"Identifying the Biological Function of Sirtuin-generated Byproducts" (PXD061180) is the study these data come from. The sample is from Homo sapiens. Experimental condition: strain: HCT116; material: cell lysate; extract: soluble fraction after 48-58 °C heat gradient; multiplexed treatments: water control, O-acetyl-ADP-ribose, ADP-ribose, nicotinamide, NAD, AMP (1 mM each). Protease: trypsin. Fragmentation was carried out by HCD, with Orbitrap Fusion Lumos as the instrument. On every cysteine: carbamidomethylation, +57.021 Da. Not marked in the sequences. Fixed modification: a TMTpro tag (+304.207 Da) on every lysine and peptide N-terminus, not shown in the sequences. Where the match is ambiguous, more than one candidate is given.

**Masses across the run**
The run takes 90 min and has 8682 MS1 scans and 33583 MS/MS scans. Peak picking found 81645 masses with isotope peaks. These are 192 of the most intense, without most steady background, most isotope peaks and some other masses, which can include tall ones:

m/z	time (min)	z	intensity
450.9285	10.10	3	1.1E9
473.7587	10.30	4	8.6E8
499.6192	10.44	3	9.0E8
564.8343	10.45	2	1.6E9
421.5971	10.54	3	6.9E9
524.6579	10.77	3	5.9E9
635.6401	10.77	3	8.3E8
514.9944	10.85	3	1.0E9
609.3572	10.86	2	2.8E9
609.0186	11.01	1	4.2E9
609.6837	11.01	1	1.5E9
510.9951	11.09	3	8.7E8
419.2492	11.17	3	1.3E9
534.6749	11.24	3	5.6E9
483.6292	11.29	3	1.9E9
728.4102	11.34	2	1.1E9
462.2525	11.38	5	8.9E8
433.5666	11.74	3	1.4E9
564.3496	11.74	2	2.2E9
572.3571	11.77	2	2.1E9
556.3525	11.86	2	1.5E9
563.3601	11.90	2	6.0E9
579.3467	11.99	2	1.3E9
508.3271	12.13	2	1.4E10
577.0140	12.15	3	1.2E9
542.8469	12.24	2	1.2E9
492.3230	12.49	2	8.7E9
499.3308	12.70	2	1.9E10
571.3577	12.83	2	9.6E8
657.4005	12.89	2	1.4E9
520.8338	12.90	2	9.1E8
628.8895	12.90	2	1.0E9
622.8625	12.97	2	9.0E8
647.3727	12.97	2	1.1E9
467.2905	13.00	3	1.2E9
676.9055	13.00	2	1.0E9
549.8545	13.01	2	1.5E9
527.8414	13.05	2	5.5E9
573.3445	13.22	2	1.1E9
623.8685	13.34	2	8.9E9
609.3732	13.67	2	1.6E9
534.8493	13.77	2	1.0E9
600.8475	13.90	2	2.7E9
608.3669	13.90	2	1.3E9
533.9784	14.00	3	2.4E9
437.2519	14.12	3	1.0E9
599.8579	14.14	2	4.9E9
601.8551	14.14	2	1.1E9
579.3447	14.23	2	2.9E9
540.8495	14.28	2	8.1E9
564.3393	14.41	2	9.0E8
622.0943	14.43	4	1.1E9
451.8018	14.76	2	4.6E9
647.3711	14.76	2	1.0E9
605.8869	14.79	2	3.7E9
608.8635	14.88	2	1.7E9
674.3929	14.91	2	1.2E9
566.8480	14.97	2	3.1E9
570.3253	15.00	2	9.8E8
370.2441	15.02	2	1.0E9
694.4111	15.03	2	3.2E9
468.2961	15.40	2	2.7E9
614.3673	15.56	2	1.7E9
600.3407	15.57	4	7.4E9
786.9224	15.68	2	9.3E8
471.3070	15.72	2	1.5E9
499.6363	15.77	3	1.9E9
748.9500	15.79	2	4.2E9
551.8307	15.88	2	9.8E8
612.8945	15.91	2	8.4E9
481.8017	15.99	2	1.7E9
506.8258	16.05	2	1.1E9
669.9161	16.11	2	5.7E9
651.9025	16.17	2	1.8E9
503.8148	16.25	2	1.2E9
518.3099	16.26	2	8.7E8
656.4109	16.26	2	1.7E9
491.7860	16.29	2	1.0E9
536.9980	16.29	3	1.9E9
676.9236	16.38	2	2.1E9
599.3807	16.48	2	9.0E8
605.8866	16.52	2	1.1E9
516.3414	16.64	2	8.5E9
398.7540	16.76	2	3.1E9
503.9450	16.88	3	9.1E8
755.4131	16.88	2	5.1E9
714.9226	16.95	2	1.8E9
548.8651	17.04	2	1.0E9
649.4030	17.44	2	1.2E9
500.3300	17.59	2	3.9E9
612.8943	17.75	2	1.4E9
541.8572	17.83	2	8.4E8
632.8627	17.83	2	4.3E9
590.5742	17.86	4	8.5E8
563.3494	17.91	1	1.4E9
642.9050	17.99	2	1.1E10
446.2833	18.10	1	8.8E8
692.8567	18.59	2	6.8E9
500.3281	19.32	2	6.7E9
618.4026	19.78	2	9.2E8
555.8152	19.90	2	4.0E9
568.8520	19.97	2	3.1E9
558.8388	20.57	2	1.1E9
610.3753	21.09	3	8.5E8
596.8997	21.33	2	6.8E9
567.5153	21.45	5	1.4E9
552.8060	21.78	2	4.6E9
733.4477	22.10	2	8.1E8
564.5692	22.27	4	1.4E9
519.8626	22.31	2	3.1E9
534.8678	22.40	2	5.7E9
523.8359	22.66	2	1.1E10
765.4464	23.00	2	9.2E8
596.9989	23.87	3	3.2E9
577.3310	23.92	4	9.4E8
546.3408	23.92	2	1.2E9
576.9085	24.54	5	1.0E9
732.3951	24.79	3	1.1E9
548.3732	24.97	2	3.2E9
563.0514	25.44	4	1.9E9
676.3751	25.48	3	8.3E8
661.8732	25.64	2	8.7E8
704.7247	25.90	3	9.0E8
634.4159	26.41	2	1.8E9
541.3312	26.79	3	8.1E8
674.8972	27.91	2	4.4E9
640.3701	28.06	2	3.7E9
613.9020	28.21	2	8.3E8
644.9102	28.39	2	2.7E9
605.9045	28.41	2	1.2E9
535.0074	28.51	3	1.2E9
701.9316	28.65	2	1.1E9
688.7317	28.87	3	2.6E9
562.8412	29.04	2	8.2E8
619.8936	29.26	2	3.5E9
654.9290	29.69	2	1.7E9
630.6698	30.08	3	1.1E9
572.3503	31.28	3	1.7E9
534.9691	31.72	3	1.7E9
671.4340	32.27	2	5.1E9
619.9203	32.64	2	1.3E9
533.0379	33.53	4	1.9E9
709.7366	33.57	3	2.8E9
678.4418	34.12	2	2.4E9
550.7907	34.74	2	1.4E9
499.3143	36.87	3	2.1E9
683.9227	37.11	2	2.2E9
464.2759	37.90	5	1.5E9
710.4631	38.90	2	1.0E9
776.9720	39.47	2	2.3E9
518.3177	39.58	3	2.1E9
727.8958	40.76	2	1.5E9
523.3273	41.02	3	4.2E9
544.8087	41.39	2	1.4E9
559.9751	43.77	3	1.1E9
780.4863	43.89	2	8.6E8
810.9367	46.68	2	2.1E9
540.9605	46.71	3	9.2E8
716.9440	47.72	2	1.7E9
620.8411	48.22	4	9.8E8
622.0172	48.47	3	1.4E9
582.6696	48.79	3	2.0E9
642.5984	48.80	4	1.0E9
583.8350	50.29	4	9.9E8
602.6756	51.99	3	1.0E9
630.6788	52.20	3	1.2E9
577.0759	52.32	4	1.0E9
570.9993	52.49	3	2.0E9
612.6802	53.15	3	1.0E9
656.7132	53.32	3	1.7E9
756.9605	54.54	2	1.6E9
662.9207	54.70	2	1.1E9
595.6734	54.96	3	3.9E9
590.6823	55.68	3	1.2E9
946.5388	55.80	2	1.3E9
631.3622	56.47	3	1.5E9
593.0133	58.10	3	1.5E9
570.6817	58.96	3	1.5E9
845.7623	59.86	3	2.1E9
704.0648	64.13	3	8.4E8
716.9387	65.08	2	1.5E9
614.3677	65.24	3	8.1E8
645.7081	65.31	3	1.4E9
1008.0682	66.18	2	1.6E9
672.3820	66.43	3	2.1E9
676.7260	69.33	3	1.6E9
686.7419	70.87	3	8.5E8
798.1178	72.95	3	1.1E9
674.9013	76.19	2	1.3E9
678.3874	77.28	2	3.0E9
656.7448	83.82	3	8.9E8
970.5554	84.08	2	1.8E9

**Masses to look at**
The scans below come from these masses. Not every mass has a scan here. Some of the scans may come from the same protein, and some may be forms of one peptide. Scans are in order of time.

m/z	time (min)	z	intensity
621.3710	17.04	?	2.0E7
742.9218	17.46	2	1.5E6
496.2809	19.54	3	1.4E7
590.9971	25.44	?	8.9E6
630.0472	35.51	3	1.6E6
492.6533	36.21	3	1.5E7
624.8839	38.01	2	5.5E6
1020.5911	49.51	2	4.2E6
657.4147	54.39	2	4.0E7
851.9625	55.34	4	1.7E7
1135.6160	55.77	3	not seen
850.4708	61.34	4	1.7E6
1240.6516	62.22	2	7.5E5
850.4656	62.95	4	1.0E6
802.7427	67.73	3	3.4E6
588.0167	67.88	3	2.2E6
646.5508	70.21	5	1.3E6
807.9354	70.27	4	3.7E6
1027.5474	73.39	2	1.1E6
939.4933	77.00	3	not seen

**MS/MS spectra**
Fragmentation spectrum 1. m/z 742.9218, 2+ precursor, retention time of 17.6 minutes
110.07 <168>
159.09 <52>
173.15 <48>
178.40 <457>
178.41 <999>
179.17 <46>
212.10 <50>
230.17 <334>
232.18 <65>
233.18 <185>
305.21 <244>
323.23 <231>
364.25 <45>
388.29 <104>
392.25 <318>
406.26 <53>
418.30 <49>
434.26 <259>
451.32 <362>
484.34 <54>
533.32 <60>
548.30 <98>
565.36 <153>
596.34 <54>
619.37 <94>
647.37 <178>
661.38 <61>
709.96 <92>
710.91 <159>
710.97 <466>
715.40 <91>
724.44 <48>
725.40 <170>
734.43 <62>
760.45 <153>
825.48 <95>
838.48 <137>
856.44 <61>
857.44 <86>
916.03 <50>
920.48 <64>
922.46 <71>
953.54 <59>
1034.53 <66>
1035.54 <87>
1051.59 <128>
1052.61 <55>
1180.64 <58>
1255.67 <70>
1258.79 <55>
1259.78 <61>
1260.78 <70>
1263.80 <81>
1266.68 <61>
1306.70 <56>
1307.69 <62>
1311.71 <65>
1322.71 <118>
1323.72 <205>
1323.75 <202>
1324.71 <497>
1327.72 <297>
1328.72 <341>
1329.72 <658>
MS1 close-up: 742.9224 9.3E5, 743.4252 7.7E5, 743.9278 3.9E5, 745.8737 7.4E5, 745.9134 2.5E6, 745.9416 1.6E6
Sequence: ENVLCNK
Conf.: 99%
Explained peaks:
ion	m/z
cleaved tag	305.21
a1	406.26
b1	434.26
y1	451.32
b2	548.30
y2	565.36
a3	619.37
b3	647.37
y3	725.40
b4	760.45
y4	838.48
b5	920.48
b6	1034.53
y6	1051.59
Likely also present: EVQTCLK, charge 2, m/z 743.43; its peaks: b2 533.32, b3 661.38, y3 724.44, y4 825.48, b5 922.46, y5 953.54, y6 1052.61

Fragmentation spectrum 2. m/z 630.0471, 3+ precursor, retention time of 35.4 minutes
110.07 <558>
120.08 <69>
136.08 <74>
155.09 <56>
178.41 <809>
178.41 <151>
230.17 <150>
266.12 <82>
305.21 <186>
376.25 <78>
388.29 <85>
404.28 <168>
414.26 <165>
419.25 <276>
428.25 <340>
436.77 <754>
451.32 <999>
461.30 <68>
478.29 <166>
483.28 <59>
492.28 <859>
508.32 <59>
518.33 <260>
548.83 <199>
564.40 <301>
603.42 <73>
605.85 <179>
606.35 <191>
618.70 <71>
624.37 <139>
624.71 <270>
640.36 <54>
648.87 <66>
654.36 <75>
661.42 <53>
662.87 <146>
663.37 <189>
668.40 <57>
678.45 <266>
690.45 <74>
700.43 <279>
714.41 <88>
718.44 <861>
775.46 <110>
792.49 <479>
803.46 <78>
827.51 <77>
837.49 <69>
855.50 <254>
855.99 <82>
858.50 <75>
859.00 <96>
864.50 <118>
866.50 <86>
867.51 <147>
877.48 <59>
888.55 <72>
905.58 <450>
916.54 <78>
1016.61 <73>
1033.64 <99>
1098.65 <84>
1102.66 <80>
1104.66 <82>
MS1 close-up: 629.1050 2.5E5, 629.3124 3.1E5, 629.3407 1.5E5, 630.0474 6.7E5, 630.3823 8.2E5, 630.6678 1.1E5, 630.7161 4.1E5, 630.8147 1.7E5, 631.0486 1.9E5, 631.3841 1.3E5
Sequence: VNLSHQLNNIK
Conf.: 99%
Explained peaks:
ion	m/z
immonium H	110.07
int. HQ	266.12
cleaved tag	305.21
b1	404.28
b5-H2O++	419.25
b5++	428.25
y1	451.32
b6-H2O++	483.28
b6++	492.28
b2	518.33
b7++	548.83
y2	564.40
a3	603.42
b8++	605.85
b8++ M+1	606.35
p-NH3+++	624.37
p-NH3+++ M+1	624.71
b9-NH3++	654.36
y3-NH3	661.42
b9++	662.87
b9++ M+1	663.37
y3	678.45
a4	690.45
b4-H2O	700.43
b4	718.44
y4-NH3	775.46
y4	792.49
a5	827.51
b5-H2O	837.49
b5	855.50
y5-NH3	888.55
y5	905.58
y6-NH3	1016.61
y6	1033.64

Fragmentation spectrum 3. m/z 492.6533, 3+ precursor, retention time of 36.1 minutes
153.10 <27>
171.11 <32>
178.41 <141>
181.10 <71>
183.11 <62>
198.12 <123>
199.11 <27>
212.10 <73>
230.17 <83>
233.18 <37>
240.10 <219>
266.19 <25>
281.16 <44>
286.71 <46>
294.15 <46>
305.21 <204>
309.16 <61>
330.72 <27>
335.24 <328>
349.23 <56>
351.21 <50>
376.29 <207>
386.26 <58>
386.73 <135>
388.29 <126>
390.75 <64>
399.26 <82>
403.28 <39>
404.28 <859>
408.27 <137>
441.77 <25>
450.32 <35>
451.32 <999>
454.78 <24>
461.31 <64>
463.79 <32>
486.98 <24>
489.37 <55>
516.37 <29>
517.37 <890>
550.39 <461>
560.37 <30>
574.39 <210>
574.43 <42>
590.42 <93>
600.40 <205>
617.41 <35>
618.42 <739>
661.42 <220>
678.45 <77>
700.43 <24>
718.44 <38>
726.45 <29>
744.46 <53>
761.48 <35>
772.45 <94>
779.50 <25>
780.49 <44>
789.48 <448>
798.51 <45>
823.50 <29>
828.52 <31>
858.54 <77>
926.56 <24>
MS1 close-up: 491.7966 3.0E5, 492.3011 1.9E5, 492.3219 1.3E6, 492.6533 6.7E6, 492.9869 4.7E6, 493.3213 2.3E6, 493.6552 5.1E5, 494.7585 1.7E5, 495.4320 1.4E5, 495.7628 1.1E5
Sequence: not identified

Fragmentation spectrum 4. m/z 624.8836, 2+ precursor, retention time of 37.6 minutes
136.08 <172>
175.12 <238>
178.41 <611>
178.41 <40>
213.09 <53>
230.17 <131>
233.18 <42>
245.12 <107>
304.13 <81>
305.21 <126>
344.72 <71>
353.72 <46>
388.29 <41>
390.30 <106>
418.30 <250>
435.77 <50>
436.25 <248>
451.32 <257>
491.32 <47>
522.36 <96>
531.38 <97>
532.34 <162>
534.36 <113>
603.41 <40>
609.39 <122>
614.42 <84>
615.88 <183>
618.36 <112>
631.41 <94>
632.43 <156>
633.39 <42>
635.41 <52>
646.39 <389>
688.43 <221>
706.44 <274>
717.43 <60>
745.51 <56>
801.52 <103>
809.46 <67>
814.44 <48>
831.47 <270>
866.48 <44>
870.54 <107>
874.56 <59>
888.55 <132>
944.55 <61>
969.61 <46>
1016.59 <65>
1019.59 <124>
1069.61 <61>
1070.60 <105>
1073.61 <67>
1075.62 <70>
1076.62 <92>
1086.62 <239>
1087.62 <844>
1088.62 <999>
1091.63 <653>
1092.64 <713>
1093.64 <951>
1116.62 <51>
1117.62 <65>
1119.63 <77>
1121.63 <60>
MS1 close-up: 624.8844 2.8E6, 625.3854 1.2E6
Sequence: INVGLSVSR
Conf.: 99%
Explained peaks:
ion	m/z
y1	175.12
y2-NH3	245.12
cleaved tag	305.21
a1	390.30
b1	418.30
b2	532.34
a3	603.41
p-H2O++	615.88
y6	618.36
b3	631.41
b4	688.43
y7	717.43
b5	801.52
y8-NH3	814.44
y8	831.47
b6-H2O	870.54
b6	888.55
b7-H2O	969.61

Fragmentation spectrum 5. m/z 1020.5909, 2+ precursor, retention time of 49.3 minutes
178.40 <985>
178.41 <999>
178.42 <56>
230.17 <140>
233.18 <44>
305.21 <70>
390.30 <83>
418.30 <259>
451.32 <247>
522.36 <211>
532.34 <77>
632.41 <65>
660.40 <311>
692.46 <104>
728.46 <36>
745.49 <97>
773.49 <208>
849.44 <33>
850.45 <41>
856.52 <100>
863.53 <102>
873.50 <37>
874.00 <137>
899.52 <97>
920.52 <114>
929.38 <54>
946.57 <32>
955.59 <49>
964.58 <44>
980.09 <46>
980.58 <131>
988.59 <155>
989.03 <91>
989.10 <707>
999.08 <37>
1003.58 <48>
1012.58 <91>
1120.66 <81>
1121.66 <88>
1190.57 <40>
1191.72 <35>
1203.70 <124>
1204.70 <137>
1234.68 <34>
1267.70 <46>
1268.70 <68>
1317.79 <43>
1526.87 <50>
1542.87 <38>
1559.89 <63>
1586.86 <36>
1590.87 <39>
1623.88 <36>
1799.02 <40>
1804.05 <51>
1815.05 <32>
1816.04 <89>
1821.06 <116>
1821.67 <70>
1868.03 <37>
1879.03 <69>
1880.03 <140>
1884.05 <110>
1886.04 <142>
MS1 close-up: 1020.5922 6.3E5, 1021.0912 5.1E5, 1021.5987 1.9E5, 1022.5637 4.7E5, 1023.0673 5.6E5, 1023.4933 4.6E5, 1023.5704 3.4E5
Sequence: LNQIM[Oxidation]VGTGNGLAK
Conf.: 99%
Explained peaks:
ion	m/z
cleaved tag	305.21
a1	390.30
b1	418.30
y1	451.32
y2	522.36
b2	532.34
a3	632.41
b3	660.40
y4	692.46
a4	745.49
b4	773.49
b5-CH4SO	856.52
y6	863.53
b5	920.52
y7-H2O	946.57
b6-CH4SO	955.59
y7	964.58
p-CH4SO++	988.59
y8-H2O	1003.58
y9	1120.66
y9 M+1	1121.66
y10-CH4SO	1203.70
y10-CH4SO M+1	1204.70
b9	1234.68
y10	1267.70
y10 M+1	1268.70

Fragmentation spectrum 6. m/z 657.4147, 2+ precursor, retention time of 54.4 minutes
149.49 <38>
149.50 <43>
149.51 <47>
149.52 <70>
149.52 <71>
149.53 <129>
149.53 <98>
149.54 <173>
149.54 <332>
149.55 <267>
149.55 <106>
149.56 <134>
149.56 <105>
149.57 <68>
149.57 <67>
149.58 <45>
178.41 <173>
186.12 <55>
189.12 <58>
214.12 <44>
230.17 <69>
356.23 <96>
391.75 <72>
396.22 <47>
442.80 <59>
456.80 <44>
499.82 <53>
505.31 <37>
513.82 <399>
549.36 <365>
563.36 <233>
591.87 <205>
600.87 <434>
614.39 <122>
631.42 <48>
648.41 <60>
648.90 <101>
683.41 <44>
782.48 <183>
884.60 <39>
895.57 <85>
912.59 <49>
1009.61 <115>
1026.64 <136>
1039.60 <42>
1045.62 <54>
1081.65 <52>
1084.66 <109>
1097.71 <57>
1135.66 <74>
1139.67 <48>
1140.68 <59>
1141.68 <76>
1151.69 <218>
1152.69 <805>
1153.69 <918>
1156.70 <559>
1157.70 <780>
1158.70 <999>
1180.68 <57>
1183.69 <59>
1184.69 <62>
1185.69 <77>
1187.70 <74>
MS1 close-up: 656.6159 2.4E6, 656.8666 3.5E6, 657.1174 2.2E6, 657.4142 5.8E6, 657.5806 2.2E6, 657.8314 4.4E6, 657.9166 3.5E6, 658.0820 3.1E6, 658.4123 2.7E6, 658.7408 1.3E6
Sequence: GIRPAINVGL
Conf.: 98%
Explained peaks:
ion	m/z
y2	189.12
b5-NH3++	391.75
b6++	456.80
b7-NH3++	505.31
b7++	513.82
b8++	563.36
b9++	591.87
b3-NH3	614.39
b3	631.42
p-H2O++	648.41
p-NH3++	648.90
y7	683.41
b5-NH3	782.48
a6	884.60
b6-NH3	895.57
b6	912.59
b7-NH3	1009.61
b7	1026.64

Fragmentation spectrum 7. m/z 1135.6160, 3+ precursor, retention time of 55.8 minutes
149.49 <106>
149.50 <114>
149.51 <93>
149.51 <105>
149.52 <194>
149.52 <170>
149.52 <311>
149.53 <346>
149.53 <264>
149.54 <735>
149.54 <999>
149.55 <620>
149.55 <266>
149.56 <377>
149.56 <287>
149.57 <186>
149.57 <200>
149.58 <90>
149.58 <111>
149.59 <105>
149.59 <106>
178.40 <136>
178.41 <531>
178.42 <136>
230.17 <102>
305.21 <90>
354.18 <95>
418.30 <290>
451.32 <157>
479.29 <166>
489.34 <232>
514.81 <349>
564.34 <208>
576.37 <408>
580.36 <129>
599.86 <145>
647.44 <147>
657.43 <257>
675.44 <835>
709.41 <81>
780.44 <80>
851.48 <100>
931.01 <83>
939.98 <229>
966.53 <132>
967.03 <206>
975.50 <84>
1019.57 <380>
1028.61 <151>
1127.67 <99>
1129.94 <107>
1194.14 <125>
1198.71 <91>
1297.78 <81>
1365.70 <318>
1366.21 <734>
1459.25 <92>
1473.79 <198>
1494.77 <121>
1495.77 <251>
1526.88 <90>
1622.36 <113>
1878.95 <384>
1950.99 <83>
Sequence: none found

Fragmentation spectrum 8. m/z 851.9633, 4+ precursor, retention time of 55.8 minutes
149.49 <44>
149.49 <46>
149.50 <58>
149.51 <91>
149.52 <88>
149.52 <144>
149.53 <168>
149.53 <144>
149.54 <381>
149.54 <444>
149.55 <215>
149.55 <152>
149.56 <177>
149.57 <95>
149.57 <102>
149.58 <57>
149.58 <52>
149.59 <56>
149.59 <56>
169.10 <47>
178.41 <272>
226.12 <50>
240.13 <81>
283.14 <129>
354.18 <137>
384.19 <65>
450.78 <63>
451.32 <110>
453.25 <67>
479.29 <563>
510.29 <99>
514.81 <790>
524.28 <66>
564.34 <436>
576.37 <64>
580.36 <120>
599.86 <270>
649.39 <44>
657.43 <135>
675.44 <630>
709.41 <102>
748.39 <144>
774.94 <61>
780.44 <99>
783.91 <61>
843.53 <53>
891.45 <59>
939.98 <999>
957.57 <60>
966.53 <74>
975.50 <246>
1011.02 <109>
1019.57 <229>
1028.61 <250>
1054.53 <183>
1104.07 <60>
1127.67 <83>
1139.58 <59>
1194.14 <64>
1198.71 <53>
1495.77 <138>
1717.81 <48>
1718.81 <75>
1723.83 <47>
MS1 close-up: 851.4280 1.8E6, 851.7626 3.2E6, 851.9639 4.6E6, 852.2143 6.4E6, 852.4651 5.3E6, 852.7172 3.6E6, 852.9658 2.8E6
Sequence: unidentified

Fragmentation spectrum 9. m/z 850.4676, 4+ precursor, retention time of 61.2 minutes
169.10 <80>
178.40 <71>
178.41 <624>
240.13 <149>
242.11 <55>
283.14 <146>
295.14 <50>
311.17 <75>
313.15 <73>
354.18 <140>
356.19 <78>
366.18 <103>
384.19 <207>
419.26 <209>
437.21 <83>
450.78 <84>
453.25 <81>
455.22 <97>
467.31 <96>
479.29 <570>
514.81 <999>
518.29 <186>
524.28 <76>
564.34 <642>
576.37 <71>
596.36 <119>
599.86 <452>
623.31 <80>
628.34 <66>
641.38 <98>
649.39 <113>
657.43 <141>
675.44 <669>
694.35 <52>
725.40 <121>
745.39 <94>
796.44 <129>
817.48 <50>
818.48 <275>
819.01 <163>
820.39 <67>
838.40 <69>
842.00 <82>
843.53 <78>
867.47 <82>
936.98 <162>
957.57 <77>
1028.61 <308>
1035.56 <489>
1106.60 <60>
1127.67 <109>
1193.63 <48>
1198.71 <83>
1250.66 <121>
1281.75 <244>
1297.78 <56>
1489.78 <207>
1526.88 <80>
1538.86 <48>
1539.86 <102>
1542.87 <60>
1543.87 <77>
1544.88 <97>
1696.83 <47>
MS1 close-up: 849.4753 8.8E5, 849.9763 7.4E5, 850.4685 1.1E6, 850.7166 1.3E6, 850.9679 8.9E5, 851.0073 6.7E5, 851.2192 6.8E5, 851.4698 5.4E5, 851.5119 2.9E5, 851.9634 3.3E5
Sequence: no confident match

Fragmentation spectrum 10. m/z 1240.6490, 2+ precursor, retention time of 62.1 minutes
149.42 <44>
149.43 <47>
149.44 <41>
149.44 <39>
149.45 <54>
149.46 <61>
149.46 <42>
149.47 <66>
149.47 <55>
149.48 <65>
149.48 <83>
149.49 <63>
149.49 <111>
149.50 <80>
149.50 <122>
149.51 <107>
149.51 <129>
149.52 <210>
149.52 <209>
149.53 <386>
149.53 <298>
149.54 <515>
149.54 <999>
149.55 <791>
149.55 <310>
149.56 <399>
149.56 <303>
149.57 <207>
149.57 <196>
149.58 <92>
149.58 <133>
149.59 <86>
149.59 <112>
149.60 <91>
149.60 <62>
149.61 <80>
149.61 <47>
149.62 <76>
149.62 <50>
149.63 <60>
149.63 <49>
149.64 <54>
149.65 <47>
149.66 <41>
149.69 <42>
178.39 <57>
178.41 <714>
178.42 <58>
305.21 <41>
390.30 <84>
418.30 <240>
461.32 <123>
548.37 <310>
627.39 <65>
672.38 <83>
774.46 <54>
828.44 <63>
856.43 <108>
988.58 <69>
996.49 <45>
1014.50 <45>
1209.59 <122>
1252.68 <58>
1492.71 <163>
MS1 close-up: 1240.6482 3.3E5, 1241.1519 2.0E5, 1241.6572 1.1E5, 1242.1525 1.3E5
Sequence: LPLCSLPGEPGNGPDQQLQR
Conf.: 60%
Explained peaks:
ion	m/z
cleaved tag	305.21
a1	390.30
b1	418.30
y5	672.38
b6	988.58
y11	1209.59
y14	1492.71

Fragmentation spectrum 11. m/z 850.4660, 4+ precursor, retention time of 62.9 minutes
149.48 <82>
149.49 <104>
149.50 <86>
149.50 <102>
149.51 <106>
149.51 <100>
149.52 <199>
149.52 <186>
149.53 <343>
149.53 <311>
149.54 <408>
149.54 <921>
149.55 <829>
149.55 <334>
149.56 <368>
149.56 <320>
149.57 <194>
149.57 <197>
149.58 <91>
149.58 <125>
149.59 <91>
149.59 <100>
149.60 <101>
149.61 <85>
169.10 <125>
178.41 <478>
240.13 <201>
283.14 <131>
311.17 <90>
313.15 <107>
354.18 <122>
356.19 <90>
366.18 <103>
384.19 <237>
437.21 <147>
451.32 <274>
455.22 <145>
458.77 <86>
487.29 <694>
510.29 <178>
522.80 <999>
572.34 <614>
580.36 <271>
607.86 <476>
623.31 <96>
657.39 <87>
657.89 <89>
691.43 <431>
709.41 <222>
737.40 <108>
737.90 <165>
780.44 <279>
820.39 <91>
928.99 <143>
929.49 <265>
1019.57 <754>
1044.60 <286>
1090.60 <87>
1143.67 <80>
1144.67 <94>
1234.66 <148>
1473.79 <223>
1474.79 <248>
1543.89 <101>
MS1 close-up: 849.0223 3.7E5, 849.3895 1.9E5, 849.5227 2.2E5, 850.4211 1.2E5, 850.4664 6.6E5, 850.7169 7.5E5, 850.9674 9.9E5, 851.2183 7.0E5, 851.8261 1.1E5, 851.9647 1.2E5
Sequence: no confident match

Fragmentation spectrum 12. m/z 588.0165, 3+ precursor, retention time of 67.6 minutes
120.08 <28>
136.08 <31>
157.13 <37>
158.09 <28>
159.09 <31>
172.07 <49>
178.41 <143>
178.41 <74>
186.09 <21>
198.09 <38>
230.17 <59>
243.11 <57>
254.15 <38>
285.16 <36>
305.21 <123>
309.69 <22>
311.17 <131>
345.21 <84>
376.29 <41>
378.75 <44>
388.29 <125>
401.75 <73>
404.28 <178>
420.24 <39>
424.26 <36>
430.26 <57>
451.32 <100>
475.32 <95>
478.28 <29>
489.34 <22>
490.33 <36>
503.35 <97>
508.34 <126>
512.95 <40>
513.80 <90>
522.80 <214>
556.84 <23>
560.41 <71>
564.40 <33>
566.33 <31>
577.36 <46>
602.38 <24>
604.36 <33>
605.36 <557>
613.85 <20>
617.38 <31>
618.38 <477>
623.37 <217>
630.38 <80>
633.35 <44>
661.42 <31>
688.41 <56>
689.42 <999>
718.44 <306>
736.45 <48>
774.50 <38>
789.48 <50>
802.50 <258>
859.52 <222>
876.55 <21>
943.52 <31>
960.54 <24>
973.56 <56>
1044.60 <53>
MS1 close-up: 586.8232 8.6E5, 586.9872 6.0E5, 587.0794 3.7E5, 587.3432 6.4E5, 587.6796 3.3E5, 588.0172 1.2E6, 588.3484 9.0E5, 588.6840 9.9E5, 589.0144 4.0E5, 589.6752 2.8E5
Sequence: VVDALGNAID[Dehydrated]GK
Conf.: 85%
Explained peaks:
ion	m/z
int. NA-CO	158.09
int. GN	172.07
int. NA	186.09
int. GNA	243.11
int. LGN	285.16
cleaved tag	305.21
a1	376.29
b1	404.28
y1	451.32
y2-H2O	490.33
b2	503.35
y2	508.34
y3	605.36
b3	618.38
a4	661.42
b4	689.42
y4	718.44
a5	774.50
y5	789.48
b5	802.50
b6	859.52
y7-NH3	943.52
y7	960.54
b7	973.56
b8	1044.60

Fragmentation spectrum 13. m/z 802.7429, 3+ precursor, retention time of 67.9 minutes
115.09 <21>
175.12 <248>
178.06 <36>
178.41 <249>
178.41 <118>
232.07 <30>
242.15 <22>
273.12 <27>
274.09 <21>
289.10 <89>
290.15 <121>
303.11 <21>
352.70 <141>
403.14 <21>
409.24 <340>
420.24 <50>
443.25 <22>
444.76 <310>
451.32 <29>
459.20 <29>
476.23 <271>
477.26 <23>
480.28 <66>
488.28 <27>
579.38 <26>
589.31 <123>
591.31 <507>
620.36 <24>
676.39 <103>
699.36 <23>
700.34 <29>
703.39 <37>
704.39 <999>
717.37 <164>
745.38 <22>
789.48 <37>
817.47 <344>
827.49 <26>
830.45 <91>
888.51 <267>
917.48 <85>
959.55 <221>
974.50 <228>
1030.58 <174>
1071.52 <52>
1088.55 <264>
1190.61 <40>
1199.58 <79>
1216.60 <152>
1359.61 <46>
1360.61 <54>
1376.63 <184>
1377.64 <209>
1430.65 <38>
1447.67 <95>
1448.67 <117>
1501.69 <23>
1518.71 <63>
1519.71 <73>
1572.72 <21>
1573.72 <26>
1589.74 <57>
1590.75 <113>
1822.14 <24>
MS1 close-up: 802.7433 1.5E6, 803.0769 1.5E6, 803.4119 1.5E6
Sequence: DGNLIAAACQNGSIQIWDR
Conf.: 99%
Explained peaks:
ion	m/z
y1	175.12
int. AC	232.07
int. IQ	242.15
y2-NH3	273.12
int. CQ	289.10
y2	290.15
int. AAC	303.11
int. CQN	403.14
b1	420.24
y3-NH3	459.20
y3	476.23
b2	477.26
y4	589.31
b3	591.31
a4	676.39
y5-H2O	699.36
y5-NH3	700.34
b4	704.39
y5	717.37
a5	789.48
b5	817.47
y6	830.45
b6	888.51
y7	917.48
b7	959.55
y8	974.50
b8	1030.58
y9-NH3	1071.52
y9	1088.55
b9	1190.61
y10-NH3	1199.58
y10	1216.60
y11-NH3	1359.61
y11-NH3 M+1	1360.61
y11	1376.63
y11 M+1	1377.64
y12-NH3	1430.65
y12	1447.67
y12 M+1	1448.67
y13-NH3	1501.69
y13	1518.71
y13 M+1	1519.71
y14-NH3	1572.72
y14-NH3 M+1	1573.72
y14	1589.74

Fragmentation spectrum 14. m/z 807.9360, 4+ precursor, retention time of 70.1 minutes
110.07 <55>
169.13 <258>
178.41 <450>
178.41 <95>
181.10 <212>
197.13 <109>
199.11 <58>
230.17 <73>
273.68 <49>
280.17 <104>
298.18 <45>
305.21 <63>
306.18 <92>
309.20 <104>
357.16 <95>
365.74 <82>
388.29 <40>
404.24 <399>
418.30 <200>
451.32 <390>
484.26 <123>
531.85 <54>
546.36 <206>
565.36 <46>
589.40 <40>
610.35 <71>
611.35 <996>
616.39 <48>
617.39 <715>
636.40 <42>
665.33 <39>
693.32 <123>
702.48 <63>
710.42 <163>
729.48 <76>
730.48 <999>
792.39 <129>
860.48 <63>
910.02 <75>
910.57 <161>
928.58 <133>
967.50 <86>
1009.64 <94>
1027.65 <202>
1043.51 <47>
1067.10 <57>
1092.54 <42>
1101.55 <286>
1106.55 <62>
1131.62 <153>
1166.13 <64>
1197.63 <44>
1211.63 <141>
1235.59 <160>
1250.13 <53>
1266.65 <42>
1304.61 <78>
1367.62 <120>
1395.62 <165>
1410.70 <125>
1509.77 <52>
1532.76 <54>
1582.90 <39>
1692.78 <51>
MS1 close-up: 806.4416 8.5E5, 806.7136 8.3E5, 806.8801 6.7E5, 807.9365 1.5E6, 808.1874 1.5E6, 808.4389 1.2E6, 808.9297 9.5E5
Sequence: IQALPTVPVTEEHVGSGLECPVCK
Conf.: 99%
Explained peaks:
ion	m/z
immonium H	110.07
int. VP-CO	169.13
int. PT-H2O	181.10
int. VP	197.13
int. PT	199.11
int. PTV-H2O	280.17
int. PTV	298.18
cleaved tag	305.21
y2++	306.18
int. CPV	357.16
y4++	404.24
b1	418.30
y1	451.32
y5++	484.26
b2	546.36
a3	589.40
y2	611.35
b3	617.39
int. PVTEEH	693.32
a4	702.48
y3	710.42
b4	730.48
b13++	860.48
b14++	910.02
b6-H2O	910.57
b6	928.58
y5	967.50
b7-H2O	1009.64
b7	1027.65
b18++	1067.10
y17-H2O++	1092.54
y17++	1101.55
b19++	1131.62
b20++	1211.63
y20++	1250.13
y8	1266.65
y10	1410.70
y11	1509.77
b12	1582.90

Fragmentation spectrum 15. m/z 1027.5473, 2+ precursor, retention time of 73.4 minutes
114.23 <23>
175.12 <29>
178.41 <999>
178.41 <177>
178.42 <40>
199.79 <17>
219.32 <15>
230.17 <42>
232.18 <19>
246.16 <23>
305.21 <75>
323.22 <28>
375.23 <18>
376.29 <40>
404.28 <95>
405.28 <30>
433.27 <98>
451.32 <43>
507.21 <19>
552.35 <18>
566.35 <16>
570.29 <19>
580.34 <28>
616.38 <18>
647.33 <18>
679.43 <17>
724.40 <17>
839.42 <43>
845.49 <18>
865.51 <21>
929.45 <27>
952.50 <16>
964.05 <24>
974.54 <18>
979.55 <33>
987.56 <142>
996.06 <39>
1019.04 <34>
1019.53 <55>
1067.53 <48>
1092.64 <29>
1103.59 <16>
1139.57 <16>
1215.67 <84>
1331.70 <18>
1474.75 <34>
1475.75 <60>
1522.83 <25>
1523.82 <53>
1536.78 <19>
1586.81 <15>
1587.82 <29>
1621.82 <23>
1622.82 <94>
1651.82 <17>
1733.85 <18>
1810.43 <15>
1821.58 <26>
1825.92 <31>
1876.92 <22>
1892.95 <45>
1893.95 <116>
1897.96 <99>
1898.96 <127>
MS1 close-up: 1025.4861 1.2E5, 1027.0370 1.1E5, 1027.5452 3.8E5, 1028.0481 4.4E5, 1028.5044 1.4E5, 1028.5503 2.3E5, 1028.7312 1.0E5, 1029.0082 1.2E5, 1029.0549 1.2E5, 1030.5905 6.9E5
Sequence: QFGSDLDAATQQLLSR
Conf.: 99%
Explained peaks:
ion	m/z
y1	175.12
cleaved tag	305.21
y3	375.23
a1	405.28
b1	433.27
a2	552.35
b2	580.34
y5	616.38
b4	724.40
b5	839.42
y7	845.49
b6	952.50
y9	987.56
b7	1067.53
y11	1215.67
y14	1474.75
y15	1621.82

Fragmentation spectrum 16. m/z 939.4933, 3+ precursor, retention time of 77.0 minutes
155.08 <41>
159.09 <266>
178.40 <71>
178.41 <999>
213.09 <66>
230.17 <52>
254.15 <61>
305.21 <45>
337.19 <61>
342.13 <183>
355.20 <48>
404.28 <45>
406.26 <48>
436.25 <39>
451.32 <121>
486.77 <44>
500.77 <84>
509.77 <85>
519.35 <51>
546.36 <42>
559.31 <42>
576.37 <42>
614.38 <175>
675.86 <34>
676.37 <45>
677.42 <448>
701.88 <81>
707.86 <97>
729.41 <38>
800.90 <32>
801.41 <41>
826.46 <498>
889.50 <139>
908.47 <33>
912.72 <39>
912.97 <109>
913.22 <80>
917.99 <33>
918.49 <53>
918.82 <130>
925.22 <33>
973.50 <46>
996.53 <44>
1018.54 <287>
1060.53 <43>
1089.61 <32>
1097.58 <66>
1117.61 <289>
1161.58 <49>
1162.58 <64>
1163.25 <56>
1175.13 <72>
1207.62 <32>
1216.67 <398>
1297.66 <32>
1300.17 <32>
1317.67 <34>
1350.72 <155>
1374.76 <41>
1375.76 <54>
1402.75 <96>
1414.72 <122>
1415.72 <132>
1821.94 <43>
Sequence: TLGTPDEVVWPGVTSM[Oxidation]PDYK
Conf.: 99%
Explained peaks:
ion	m/z
int. PG	155.08
immonium W	159.09
int. PD	213.09
int. PGV	254.15
cleaved tag	305.21
int. PDE	342.13
int. PGVT	355.20
b1	406.26
y1	451.32
b2	519.35
b3	576.37
y2	614.38
y10-CH4SO++	675.86
y10-CH4SO++ M+1	676.37
b4	677.42
y10++	707.86
y3	729.41
y11++	800.90
y11++ M+1	801.41
y4	826.46
b6	889.50
y5	973.50
y6-CH4SO	996.53
b7	1018.54
y6	1060.53
a8	1089.61
y7-CH4SO	1097.58
b8	1117.61
y7	1161.58
y7 M+1	1162.58
b9	1216.67
y9	1317.67
y10-CH4SO	1350.72
a10	1374.76
a10 M+1	1375.76
b10	1402.75
y10	1414.72
y10 M+1	1415.72

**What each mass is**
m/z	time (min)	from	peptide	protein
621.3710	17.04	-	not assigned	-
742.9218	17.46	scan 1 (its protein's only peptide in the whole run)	ENVLCNK	SGO2 (rests on one peptide)
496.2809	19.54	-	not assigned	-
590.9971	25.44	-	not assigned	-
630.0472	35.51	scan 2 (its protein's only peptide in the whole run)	VNLSHQLNNIK	ATAD5 (rests on one peptide)
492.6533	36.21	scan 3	not assigned	-
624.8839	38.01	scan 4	INVGLSVSR	ATP5F1A
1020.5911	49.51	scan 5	LNQIM[Oxidation]VGTGNGLAK	WDR70
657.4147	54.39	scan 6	GIRPAINVGL	ATP5F1A
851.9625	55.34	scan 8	not assigned	-
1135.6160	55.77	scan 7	not assigned	-
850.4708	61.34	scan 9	not assigned	-
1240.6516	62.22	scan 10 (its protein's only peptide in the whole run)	LPLCSLPGEPGNGPDQQLQR (uncertain)	ATXN7L3B, if the peptide is right (rests on one peptide)
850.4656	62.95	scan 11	not assigned	-
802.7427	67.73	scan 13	DGNLIAAACQNGSIQIWDR	WDR70
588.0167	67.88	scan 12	VVDALGNAID[Dehydrated]GK	ATP5F1A
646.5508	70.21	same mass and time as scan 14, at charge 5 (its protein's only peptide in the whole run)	IQALPTVPVTEEHVGSGLECPVCK	RNF126 (rests on one peptide)
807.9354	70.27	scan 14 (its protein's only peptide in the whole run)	IQALPTVPVTEEHVGSGLECPVCK	RNF126 (rests on one peptide)
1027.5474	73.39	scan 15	QFGSDLDAATQQLLSR	ATP5F1A
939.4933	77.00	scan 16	TLGTPDEVVWPGVTSM[Oxidation]PDYK	CDK2

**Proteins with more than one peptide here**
- Scans 4, 6, 12 and 15: 4 peptides of ATP synthase F(1) complex subunit alpha, mitochondrial (ATP5F1A, P25705). These scans cover residues 150-161, 403-416 and 448-463 of its 553 residues.
- Scans 5 and 13: 2 peptides of WD repeat-containing protein 70 (WDR70, Q9NW82). These scans cover residues 343-361 and 483-496 of its 654 residues.